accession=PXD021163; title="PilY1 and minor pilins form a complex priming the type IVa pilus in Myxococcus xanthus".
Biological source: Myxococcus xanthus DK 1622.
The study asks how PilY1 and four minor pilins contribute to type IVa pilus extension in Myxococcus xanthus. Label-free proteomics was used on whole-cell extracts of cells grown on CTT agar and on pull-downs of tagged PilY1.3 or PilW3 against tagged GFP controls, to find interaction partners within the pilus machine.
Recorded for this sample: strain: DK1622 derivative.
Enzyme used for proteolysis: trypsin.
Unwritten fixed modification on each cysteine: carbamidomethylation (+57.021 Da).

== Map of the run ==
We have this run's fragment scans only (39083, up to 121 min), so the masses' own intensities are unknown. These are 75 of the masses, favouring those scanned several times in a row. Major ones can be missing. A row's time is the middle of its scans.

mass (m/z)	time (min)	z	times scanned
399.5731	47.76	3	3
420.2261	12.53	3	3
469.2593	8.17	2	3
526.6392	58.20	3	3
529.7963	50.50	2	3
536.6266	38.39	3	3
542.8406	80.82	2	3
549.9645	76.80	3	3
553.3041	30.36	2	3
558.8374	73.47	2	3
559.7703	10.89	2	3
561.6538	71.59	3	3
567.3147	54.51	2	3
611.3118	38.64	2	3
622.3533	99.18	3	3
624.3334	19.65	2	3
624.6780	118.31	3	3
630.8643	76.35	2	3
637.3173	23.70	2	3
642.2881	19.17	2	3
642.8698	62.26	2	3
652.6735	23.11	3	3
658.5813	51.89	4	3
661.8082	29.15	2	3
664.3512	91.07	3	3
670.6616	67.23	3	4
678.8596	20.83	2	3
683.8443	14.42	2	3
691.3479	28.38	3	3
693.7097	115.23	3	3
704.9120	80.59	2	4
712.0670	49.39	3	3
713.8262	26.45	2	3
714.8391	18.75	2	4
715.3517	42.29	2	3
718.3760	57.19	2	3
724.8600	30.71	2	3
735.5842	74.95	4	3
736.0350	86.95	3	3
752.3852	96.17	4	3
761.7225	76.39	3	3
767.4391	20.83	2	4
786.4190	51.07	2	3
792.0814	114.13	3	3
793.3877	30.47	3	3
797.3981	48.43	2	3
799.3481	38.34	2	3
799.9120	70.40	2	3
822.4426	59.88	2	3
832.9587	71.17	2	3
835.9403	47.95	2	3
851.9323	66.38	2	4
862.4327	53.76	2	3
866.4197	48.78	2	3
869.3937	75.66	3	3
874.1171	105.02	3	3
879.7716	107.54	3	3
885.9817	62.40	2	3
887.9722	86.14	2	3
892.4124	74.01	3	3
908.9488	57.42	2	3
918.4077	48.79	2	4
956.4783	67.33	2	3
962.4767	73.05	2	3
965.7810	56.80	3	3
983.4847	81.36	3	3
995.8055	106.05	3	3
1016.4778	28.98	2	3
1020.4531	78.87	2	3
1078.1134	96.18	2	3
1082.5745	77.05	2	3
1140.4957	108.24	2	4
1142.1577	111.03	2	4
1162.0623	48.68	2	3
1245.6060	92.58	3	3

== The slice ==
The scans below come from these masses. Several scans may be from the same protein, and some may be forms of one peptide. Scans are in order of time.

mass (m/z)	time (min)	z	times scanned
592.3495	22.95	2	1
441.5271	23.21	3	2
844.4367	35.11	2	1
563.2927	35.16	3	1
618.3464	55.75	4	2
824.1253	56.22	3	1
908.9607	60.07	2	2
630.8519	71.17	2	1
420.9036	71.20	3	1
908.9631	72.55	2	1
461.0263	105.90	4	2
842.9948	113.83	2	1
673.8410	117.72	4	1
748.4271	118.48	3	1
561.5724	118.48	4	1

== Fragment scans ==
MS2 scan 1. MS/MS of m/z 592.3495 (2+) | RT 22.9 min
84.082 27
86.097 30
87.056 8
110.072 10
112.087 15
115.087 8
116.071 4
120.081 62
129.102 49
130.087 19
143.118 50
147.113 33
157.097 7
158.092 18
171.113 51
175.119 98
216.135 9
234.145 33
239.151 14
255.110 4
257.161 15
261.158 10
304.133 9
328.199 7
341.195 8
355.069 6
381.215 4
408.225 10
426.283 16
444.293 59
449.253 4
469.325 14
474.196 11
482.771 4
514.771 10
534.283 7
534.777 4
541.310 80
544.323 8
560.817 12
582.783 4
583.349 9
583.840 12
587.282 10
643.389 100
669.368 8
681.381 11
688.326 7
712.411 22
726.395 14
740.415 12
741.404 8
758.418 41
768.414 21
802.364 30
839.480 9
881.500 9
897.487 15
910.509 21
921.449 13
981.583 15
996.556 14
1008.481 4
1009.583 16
Candidate peptides:
- AVVRDGQLAVR: 99%
From: Acetyltransferase component of pyruvate dehydrogenase complex (pdhC, Q1D8Y6)
Fragment matches: 175.119 = y1 | 643.389 = y6 | 758.418 = y7 | 171.113 = b2 | 426.283 = b4 | 541.310 = b5 | 726.395 = b7 | 839.480 = b8 | 910.509 = b9 | 1009.583 = b10 | 158.092 = y1-NH3 | 257.161 = y2-NH3 | 328.199 = y3-NH3 | 897.487 = y8-NH3 | 449.253 = y8-NH3 2+ | 996.556 = y9-NH3 | 143.118 = a2 | 981.583 = a10 | 583.349 = prec-H2O 2+ | 583.840 = prec-NH3 2+ | 86.097 = immonium L/I | 112.087 = immonium R-NH3
Looks chimeric with: GVM(ox)LSHANIAR, 2+, precursor 592.81. Ions: 157.097 = b2 | 304.133 = b3 | 544.323 = y5 | 681.381 = y6 | 768.414 = y7 | 881.500 = y8

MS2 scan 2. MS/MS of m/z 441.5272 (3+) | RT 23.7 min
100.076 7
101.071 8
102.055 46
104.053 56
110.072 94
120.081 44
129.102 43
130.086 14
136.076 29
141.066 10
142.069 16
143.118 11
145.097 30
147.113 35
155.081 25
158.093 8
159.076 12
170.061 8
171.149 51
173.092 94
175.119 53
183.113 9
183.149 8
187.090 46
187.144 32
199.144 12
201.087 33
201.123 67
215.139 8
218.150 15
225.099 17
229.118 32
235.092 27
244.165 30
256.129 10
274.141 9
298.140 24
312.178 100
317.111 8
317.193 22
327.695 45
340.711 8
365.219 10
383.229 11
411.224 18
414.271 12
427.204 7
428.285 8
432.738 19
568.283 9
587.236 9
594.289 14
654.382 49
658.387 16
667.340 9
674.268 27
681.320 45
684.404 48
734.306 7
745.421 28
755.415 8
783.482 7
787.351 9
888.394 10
Candidate peptides:
- MMTATLSCDHR: 99%
From: Acetyltransferase component of pyruvate dehydrogenase complex (pdhC, Q1D8Y6)
Fragment matches: 175.119 = y1 | 312.178 = y2 | 427.204 = y3 | 587.236 = y4 | 674.268 = y5 | 787.351 = y6 | 888.394 = y7 | 158.093 = y1-NH3 | 235.092 = a2 | 256.129 = int TAT-H2O | 274.141 = int TAT | 104.053 = immonium M | 110.072 = immonium H

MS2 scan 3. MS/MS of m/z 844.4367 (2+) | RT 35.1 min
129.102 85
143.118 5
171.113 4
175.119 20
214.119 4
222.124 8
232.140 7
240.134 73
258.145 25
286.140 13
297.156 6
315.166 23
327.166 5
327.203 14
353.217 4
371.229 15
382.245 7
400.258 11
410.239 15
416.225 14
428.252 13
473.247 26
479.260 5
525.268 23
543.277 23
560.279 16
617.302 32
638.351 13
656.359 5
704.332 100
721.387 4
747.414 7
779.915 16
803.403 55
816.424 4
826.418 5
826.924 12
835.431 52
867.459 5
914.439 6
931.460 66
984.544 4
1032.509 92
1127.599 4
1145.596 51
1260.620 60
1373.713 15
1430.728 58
Candidate peptides:
- EKGLDLTQVSGSGPSGR: 99%
From: Acetyltransferase component of pyruvate dehydrogenase complex (pdhC, Q1D8Y6)
Fragment matches: 175.119 = y1 | 232.140 = y2 | 416.225 = y4 | 473.247 = y5 | 560.279 = y6 | 617.302 = y7 | 704.332 = y8 | 803.403 = y9 | 931.460 = y10 | 1032.509 = y11 | 1145.596 = y12 | 1260.620 = y13 | 1373.713 = y14 | 1430.728 = y15 | 779.915 = y16 2+ | 258.145 = b2 | 315.166 = b3 | 428.252 = b4 | 543.277 = b5 | 656.359 = b6 | 984.544 = b9 | 914.439 = y10-NH3 | 240.134 = b2-H2O | 297.156 = b3-H2O | 410.239 = b4-H2O | 525.268 = b5-H2O | 638.351 = b6-H2O | 867.459 = b8-H2O | 400.258 = a4 | 835.431 = prec-H2O 2+ | 143.118 = int GL-CO | 171.113 = int GL | 286.140 = int GLD

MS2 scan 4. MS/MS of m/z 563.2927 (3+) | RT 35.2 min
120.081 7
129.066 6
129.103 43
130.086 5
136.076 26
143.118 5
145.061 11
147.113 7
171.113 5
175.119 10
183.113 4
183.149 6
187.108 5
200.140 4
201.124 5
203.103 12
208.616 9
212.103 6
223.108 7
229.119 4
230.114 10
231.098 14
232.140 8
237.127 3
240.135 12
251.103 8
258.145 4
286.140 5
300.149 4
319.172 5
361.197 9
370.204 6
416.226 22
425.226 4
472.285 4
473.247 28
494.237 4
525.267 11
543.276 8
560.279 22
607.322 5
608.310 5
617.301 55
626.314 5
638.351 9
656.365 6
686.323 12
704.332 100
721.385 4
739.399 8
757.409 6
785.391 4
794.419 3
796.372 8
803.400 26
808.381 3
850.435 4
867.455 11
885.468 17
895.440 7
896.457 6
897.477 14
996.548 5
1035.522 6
The same neutral mass as scan 3, at another charge and at about the same time. Shared peaks include scan 3's y1, y2, y4, y5, y6, y7, y8 and y9.
Candidate peptides:
- EKGLDLTQVSGSGPSGR: 99%
From: Acetyltransferase component of pyruvate dehydrogenase complex (pdhC, Q1D8Y6)
Fragment matches: 175.119 = y1 | 232.140 = y2 | 319.172 = y3 | 416.226 = y4 | 208.616 = y4 2+ | 473.247 = y5 | 237.127 = y5 2+ | 560.279 = y6 | 617.301 = y7 | 704.332 = y8 | 803.400 = y9 | 258.145 = b2 | 543.276 = b5 | 656.365 = b6 | 757.409 = b7 | 885.468 = b8 | 608.310 = b12 2+ | 300.149 = y7-H2O 2+ | 686.323 = y8-H2O | 785.391 = y9-H2O | 240.135 = b2-H2O | 525.267 = b5-H2O | 638.351 = b6-H2O | 739.399 = b7-H2O | 370.204 = b7-H2O 2+ | 867.455 = b8-H2O | 143.118 = int GL-CO | 145.061 = int SG | 171.113 = int GL | 187.108 = int VS | 201.124 = int LD-CO | 212.103 = int TQ-H2O | 229.119 = int LD | 230.114 = int TQ | 286.140 = int GLD

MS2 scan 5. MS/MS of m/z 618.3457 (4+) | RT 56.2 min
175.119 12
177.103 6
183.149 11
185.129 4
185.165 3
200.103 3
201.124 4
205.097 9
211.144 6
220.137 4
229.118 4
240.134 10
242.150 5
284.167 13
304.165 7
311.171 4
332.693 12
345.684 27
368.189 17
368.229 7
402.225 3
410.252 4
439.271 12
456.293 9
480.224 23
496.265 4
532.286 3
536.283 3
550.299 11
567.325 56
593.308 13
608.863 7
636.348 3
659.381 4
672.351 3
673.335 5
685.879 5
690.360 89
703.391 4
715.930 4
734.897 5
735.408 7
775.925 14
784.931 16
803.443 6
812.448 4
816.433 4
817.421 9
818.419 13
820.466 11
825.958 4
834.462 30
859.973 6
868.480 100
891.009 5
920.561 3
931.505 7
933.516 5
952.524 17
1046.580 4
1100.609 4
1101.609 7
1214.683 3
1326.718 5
Candidate peptides:
- KAPAAQPAPGVRPEPTVLPLSSMR: 99%
From: Acetyltransferase component of pyruvate dehydrogenase complex (pdhC, Q1D8Y6)
Fragment matches: 175.119 = y1 | 480.224 = y4 | 593.308 = y5 | 690.360 = y6 | 345.684 = y6 2+ | 803.443 = y7 | 402.225 = y7 2+ | 1100.609 = y10 | 1326.718 = y12 | 868.480 = y16 2+ | 952.524 = y18 2+ | 368.229 = b4 | 439.271 = b5 | 220.137 = b5 2+ | 567.325 = b6 | 284.167 = b6 2+ | 332.693 = b7 2+ | 735.408 = b8 | 685.879 = b14 2+ | 784.931 = b16 2+ | 834.462 = b17 2+ | 891.009 = b18 2+ | 672.351 = y6-H2O | 673.335 = y6-NH3 | 859.973 = y16-NH3 2+ | 550.299 = b6-NH3 | 775.925 = b16-H2O 2+ | 825.958 = b17-NH3 2+ | 183.149 = int LP-CO | 200.103 = int AQ | 201.124 = int TV | 211.144 = int LP | 240.134 = int APA | 311.171 = int APAA | 410.252 = int PGVR | 536.283 = int PAAQPA | 636.348 = int PGVRPE

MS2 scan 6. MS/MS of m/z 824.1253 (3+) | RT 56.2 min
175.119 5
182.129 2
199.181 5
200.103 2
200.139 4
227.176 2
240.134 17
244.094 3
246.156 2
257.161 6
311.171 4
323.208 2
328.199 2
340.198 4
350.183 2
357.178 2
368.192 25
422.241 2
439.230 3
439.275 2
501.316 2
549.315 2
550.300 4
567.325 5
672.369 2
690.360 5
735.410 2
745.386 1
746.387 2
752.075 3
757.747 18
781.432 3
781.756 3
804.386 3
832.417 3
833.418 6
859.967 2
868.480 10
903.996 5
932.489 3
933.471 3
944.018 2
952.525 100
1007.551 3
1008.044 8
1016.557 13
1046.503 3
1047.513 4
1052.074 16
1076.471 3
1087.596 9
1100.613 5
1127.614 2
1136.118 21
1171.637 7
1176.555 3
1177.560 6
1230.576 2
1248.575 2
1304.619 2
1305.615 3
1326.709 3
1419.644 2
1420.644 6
Same neutral mass as scan 5, at another charge and at about the same time. The peaks in common include that scan's b6, b8, y1, y6, y10, y12, y16 2+ and y18 2+.
Candidate peptides:
- KAPAAQPAPGVRPEPTVLPLSSMR: 99%
From: Acetyltransferase component of pyruvate dehydrogenase complex (pdhC, Q1D8Y6)
Fragment matches: 175.119 = y1 | 690.360 = y6 | 1100.613 = y10 | 1326.709 = y12 | 868.480 = y16 2+ | 903.996 = y17 2+ | 952.525 = y18 2+ | 1016.557 = y19 2+ | 1052.074 = y20 2+ | 1087.596 = y21 2+ | 1136.118 = y22 2+ | 757.747 = y22 3+ | 1171.637 = y23 2+ | 781.432 = y23 3+ | 200.139 = b2 | 567.325 = b6 | 735.410 = b8 | 859.967 = y16-NH3 2+ | 944.018 = y18-NH3 2+ | 1007.551 = y19-H2O 2+ | 1008.044 = y19-NH3 2+ | 182.129 = b2-H2O | 422.241 = b5-NH3 | 549.315 = b6-H2O | 550.300 = b6-NH3 | 200.103 = int AQ | 240.134 = int APA | 311.171 = int APAA | 368.192 = int PAAQ

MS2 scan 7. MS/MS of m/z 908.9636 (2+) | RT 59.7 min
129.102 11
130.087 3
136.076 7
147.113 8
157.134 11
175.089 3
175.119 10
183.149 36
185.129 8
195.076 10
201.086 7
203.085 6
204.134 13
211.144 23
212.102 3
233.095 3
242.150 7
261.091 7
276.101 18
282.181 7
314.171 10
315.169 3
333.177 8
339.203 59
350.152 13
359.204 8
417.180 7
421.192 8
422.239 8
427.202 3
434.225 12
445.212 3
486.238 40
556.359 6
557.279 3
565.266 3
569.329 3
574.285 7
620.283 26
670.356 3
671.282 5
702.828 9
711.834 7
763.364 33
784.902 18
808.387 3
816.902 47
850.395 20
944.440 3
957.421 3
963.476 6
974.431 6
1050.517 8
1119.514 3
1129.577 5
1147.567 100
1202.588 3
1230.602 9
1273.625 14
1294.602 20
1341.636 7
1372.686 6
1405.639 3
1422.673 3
Candidate peptides:
- AIPIQM(ox)PSLSPTMTEGK: 99%
From: Acetyltransferase component of pyruvate dehydrogenase complex (pdhC, Q1D8Y6)
Fragment matches: 147.113 = y1 | 204.134 = y2 | 333.177 = y3 | 434.225 = y4 | 565.266 = y5 | 763.364 = y7 | 850.395 = y8 | 963.476 = y9 | 1050.517 = y10 | 1147.567 = y11 | 574.285 = y11 2+ | 1294.602 = y12 | 1422.673 = y13 | 711.834 = y13 2+ | 816.902 = y15 2+ | 185.129 = b2 | 282.181 = b3 | 670.356 = b6 | 129.102 = y1-H2O | 130.087 = y1-NH3 | 315.169 = y3-H2O | 1230.602 = y12-CH4SO | 1405.639 = y13-NH3 | 702.828 = y13-H2O 2+ | 784.902 = y15-CH4SO 2+ | 808.387 = y15-NH3 2+ | 157.134 = a2 | 183.149 = int IP-CO | 211.144 = int IP | 233.095 = int TM | 242.150 = int IQ | 276.101 = int QM(ox) | 339.203 = int PIQ | 417.180 = int SPTM | 445.212 = int M(ox)PSL | 486.238 = int PIQM(ox)

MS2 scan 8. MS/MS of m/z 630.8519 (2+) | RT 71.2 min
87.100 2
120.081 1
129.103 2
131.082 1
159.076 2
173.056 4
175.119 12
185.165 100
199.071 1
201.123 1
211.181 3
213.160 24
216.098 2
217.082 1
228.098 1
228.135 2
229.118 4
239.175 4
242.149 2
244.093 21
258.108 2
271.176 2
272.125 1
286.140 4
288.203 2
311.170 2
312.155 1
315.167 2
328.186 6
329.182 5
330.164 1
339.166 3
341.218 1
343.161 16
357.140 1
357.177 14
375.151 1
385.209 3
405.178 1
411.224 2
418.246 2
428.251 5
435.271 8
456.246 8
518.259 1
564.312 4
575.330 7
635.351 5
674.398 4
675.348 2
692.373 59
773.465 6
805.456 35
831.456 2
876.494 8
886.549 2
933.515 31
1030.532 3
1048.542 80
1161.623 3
Candidate peptides:
- VIDGAIGAEFLR: 99%
From: Acetyltransferase component of pyruvate dehydrogenase complex (pdhC, Q1D8Y6)
Fragment matches: 175.119 = y1 | 288.203 = y2 | 435.271 = y3 | 564.312 = y4 | 635.351 = y5 | 692.373 = y6 | 805.456 = y7 | 876.494 = y8 | 933.515 = y9 | 1048.542 = y10 | 1161.623 = y11 | 213.160 = b2 | 328.186 = b3 | 385.209 = b4 | 456.246 = b5 | 271.176 = y2-NH3 | 418.246 = y3-NH3 | 675.348 = y6-NH3 | 1030.532 = y10-H2O | 185.165 = a2 | 428.251 = a5 | 173.056 = int DG | 201.123 = int ID-CO | 229.118 = int ID | 242.149 = int GAI | 244.093 = int DGA | 258.108 = int GAE | 286.140 = int IDG | 357.177 = int IDGA | 405.178 = int GAEF | 120.081 = immonium F

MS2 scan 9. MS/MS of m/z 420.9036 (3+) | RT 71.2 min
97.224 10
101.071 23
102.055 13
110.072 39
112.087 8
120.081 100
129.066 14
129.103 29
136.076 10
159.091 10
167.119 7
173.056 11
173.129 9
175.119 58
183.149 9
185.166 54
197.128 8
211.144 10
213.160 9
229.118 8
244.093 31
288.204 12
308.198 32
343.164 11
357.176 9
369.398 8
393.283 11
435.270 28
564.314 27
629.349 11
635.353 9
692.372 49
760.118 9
The same neutral mass as scan 8, at another charge and at about the same time. Recurring here: scan 8's b2, y1, y2, y3, y4, y5 and y6.
Candidate peptides:
- VIDGAIGAEFLR: 99%
From: Acetyltransferase component of pyruvate dehydrogenase complex (pdhC, Q1D8Y6)
Fragment matches: 175.119 = y1 | 288.204 = y2 | 435.270 = y3 | 564.314 = y4 | 635.353 = y5 | 692.372 = y6 | 213.160 = b2 | 185.166 = a2 | 101.071 = int GA-CO | 129.066 = int GA | 173.056 = int DG | 229.118 = int ID | 244.093 = int DGA | 357.176 = int IDGA | 102.055 = immonium E | 112.087 = immonium R-NH3 | 120.081 = immonium F

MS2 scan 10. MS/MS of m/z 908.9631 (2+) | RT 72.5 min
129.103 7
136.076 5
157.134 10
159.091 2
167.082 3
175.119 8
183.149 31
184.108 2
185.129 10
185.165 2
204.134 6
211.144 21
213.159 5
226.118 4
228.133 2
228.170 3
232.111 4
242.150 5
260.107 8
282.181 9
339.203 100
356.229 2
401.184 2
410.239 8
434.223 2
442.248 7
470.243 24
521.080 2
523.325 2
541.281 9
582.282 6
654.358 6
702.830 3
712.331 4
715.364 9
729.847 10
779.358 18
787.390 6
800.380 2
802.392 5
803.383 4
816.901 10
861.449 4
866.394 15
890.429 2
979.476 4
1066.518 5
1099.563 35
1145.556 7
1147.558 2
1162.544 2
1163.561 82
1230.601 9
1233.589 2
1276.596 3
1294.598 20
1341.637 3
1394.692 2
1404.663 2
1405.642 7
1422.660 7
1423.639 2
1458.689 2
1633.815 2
Same precursor as scan 7, but 13 min later. A modification may sit on another residue here, which would move the fragments between the two sites. Recurring here: that scan's b2, b3, y2, y4, y12, y13 and y15 2+.
Candidate peptides:
- AIPIQMPSLSPTM(ox)TEGK: 99%
From: Acetyltransferase component of pyruvate dehydrogenase complex (pdhC, Q1D8Y6)
Fragment matches: 204.134 = y2 | 434.223 = y4 | 779.358 = y7 | 866.394 = y8 | 979.476 = y9 | 1066.518 = y10 | 1163.561 = y11 | 582.282 = y11 2+ | 1294.598 = y12 | 1422.660 = y13 | 816.901 = y15 2+ | 185.129 = b2 | 282.181 = b3 | 523.325 = b5 | 654.358 = b6 | 129.103 = y1-H2O | 715.364 = y7-CH4SO | 802.392 = y8-CH4SO | 1099.563 = y11-CH4SO | 1145.556 = y11-H2O | 1230.601 = y12-CH4SO | 1276.596 = y12-H2O | 1404.663 = y13-H2O | 1405.642 = y13-NH3 | 702.830 = y13-H2O 2+ | 157.134 = a2 | 339.203 = int PIQ | 470.243 = int PIQM

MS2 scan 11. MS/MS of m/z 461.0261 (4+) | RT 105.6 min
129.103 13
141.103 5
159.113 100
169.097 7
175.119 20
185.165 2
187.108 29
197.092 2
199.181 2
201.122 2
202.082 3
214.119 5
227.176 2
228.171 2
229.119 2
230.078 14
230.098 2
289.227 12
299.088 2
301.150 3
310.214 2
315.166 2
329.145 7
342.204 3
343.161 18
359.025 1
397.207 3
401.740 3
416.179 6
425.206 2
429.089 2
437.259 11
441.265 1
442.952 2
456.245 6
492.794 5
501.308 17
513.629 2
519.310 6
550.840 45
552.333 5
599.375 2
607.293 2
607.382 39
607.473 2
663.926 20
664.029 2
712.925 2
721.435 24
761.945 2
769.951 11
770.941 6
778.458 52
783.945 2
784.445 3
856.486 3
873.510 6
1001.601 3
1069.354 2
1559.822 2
Candidate peptides:
- VSVNDLIVKAVAMAVRR: 99%
From: Acetyltransferase component of pyruvate dehydrogenase complex (pdhC, Q1D8Y6)
Fragment matches: 175.119 = y1 | 401.740 = y7 2+ | 873.510 = y8 | 437.259 = y8 2+ | 1001.601 = y9 | 501.308 = y9 2+ | 550.840 = y10 2+ | 607.382 = y11 2+ | 663.926 = y12 2+ | 442.952 = y12 3+ | 721.435 = y13 2+ | 778.458 = y14 2+ | 519.310 = y14 3+ | 552.333 = y15 3+ | 187.108 = b2 | 856.486 = y8-NH3 | 492.794 = y9-NH3 2+ | 712.925 = y13-NH3 2+ | 769.951 = y14-NH3 2+ | 169.097 = b2-H2O | 159.113 = a2 | 199.181 = int LI-CO | 201.122 = int DL-CO | 202.082 = int ND-CO | 214.119 = int VN | 227.176 = int LI | 228.171 = int VK | 229.119 = int DL | 230.078 = int ND | 301.150 = int SVN | 329.145 = int VND | 342.204 = int DLI | 343.161 = int NDL | 416.179 = int SVND | 456.245 = int NDLI

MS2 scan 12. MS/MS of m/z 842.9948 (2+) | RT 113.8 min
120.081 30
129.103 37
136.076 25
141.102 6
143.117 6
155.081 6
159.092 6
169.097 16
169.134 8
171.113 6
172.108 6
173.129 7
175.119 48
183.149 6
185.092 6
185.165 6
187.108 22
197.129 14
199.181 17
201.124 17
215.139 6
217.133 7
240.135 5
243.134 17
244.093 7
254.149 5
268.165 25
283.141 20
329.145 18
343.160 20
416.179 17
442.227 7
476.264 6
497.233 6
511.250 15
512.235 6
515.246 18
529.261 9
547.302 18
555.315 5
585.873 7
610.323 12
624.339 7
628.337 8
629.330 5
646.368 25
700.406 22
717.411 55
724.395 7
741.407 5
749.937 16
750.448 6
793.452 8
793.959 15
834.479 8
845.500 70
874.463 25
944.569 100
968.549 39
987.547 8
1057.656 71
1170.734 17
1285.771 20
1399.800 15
Relative to scan 11, this peptide measures about 156.10 Da lighter. The peaks in common include that scan's b2 and y1. Moved by the same mass, divided by the ion's charge: that scan's y8 to 717.411 (y7 here), y9 to 845.500 (y8 here), y12 2+ to 585.873 (y11 2+ here), y14 2+ to 700.406 (y13 2+ here).
Candidate peptides:
- VSVNDLIVKAVAMAVR: 99%
From: Acetyltransferase component of pyruvate dehydrogenase complex (pdhC, Q1D8Y6)
Fragment matches: 175.119 = y1 | 476.264 = y4 | 547.302 = y5 | 646.368 = y6 | 717.411 = y7 | 845.500 = y8 | 944.569 = y9 | 1057.656 = y10 | 1170.734 = y11 | 585.873 = y11 2+ | 1285.771 = y12 | 1399.800 = y13 | 700.406 = y13 2+ | 749.937 = y14 2+ | 793.452 = y15 2+ | 187.108 = b2 | 515.246 = b5 | 628.337 = b6 | 741.407 = b7 | 169.097 = b2-H2O | 268.165 = b3-H2O | 497.233 = b5-H2O | 610.323 = b6-H2O | 724.395 = b7-NH3 | 834.479 = prec-NH3 2+ | 143.117 = int AV-CO | 171.113 = int AV | 329.145 = int VND | 343.160 = int NDL | 416.179 = int SVND | 442.227 = int VNDL | 793.959 = y15 2+ 13C

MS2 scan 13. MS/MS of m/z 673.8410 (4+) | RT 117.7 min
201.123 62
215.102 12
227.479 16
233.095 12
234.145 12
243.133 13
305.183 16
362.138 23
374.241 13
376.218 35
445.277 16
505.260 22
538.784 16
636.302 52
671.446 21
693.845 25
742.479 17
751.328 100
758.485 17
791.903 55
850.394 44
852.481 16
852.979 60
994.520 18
Candidate peptides:
- MTEVKPGVPHFYLTIEVDMEAASK: 90%
From: Acetyltransferase component of pyruvate dehydrogenase complex (pdhC, Q1D8Y6)
Fragment matches: 234.145 = y2 | 305.183 = y3 | 376.218 = y4 | 505.260 = y5 | 636.302 = y6 | 751.328 = y7 | 850.394 = y8 | 233.095 = b2 | 362.138 = b3 | 538.784 = b10 2+ | 693.845 = b12 2+ | 791.903 = b14-H2O 2+ | 215.102 = int VD | 243.133 = int IE

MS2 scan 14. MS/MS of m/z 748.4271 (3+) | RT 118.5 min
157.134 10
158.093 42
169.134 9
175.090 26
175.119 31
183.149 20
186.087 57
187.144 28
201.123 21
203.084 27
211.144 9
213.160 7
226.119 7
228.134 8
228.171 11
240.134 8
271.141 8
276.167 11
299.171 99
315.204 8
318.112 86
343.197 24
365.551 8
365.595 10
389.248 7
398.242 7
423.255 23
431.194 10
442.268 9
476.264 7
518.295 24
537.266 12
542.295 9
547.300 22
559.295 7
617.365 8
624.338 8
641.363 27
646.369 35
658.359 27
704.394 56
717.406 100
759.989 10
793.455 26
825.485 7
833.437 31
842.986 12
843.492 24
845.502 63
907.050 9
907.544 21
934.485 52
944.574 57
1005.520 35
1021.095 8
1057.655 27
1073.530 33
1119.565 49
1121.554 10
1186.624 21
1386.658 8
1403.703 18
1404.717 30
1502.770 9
Compared with scan 12, this peptide measures about 558.28 Da heavier. Shared peaks include scan 12's y4, y5, y6, y7, y8, y9, y10 and y15 2+. Moved by the same mass: that scan's b5 to 1073.530 (b10 here), b6 to 1186.624 (b11 here).
Candidate peptides:
- AMDLKVSVNDLIVKAVAMAVR: 99%
From: Acetyltransferase component of pyruvate dehydrogenase complex (pdhC, Q1D8Y6)
Fragment matches: 175.119 = y1 | 476.264 = y4 | 547.300 = y5 | 646.369 = y6 | 717.406 = y7 | 845.502 = y8 | 423.255 = y8 2+ | 944.574 = y9 | 1057.655 = y10 | 793.455 = y15 2+ | 842.986 = y16 2+ | 907.050 = y17 2+ | 1021.095 = y19 2+ | 203.084 = b2 | 318.112 = b3 | 431.194 = b4 | 559.295 = b5 | 658.359 = b6 | 1073.530 = b10 | 537.266 = b10 2+ | 1186.624 = b11 | 158.093 = y1-NH3 | 271.141 = b5-H2O 2+ | 175.090 = a2 | 213.160 = int IV | 228.171 = int KV | 315.204 = int KVS
Looks chimeric with: NAIVSGVVVGNINATESVELTR, 3+, precursor 748.08. Ions: 186.087 = b2 | 276.167 = y2 | 299.171 = b3 | 389.248 = y3 | 398.242 = b4 | 518.295 = y4 | 542.295 = b6 | 617.365 = y5 | 641.363 = b7 | 704.394 = y6 | 833.437 = y7 | 934.485 = y8 | 1005.520 = y9 | 1119.565 = y10 | 1403.703 = y13 | 1502.770 = y14

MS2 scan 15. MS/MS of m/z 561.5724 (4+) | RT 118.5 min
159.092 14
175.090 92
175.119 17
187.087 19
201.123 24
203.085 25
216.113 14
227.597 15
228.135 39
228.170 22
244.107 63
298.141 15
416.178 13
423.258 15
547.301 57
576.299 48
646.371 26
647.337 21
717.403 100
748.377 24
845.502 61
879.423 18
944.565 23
Same neutral mass as scan 14, at another charge and at about the same time. Shared peaks include scan 14's b2, y1, y5, y6, y7, y8, y8 2+ and y9.
Candidate peptides:
- AMDLKVSVNDLIVKAVAMAVR: 90%
From: Acetyltransferase component of pyruvate dehydrogenase complex (pdhC, Q1D8Y6)
Fragment matches: 175.119 = y1 | 547.301 = y5 | 646.371 = y6 | 717.403 = y7 | 845.502 = y8 | 423.258 = y8 2+ | 944.565 = y9 | 203.085 = b2 | 175.090 = a2 | 228.170 = int KV | 416.178 = int SVND

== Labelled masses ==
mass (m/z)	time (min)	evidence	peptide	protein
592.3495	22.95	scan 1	AVVRDGQLAVR	pdhC
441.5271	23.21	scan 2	MMTATLSCDHR	pdhC
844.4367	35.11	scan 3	EKGLDLTQVSGSGPSGR	pdhC
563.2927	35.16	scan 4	EKGLDLTQVSGSGPSGR	pdhC
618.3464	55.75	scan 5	KAPAAQPAPGVRPEPTVLPLSSMR	pdhC
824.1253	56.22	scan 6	KAPAAQPAPGVRPEPTVLPLSSMR	pdhC
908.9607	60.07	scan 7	AIPIQM(ox)PSLSPTMTEGK	pdhC
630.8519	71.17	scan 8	VIDGAIGAEFLR	pdhC
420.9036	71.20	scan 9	VIDGAIGAEFLR	pdhC
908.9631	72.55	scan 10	AIPIQMPSLSPTM(ox)TEGK	pdhC
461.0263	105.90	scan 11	VSVNDLIVKAVAMAVRR	pdhC
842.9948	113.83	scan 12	VSVNDLIVKAVAMAVR	pdhC
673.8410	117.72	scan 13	MTEVKPGVPHFYLTIEVDMEAASK	pdhC
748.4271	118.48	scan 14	AMDLKVSVNDLIVKAVAMAVR	pdhC
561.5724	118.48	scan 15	AMDLKVSVNDLIVKAVAMAVR	pdhC

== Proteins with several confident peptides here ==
- Scans 1, 2, 3, 4, 5, 6, 7, 8, 9, 10, 11, 12, 13, 14 and 15: 10 peptides of Acetyltransferase component of pyruvate dehydrogenase complex (pdhC, Q1D8Y6). These scans cover residues 2-18, 253-269, 291-314, 321-344, 351-372, 479-489 and 491-513 of its 527 residues.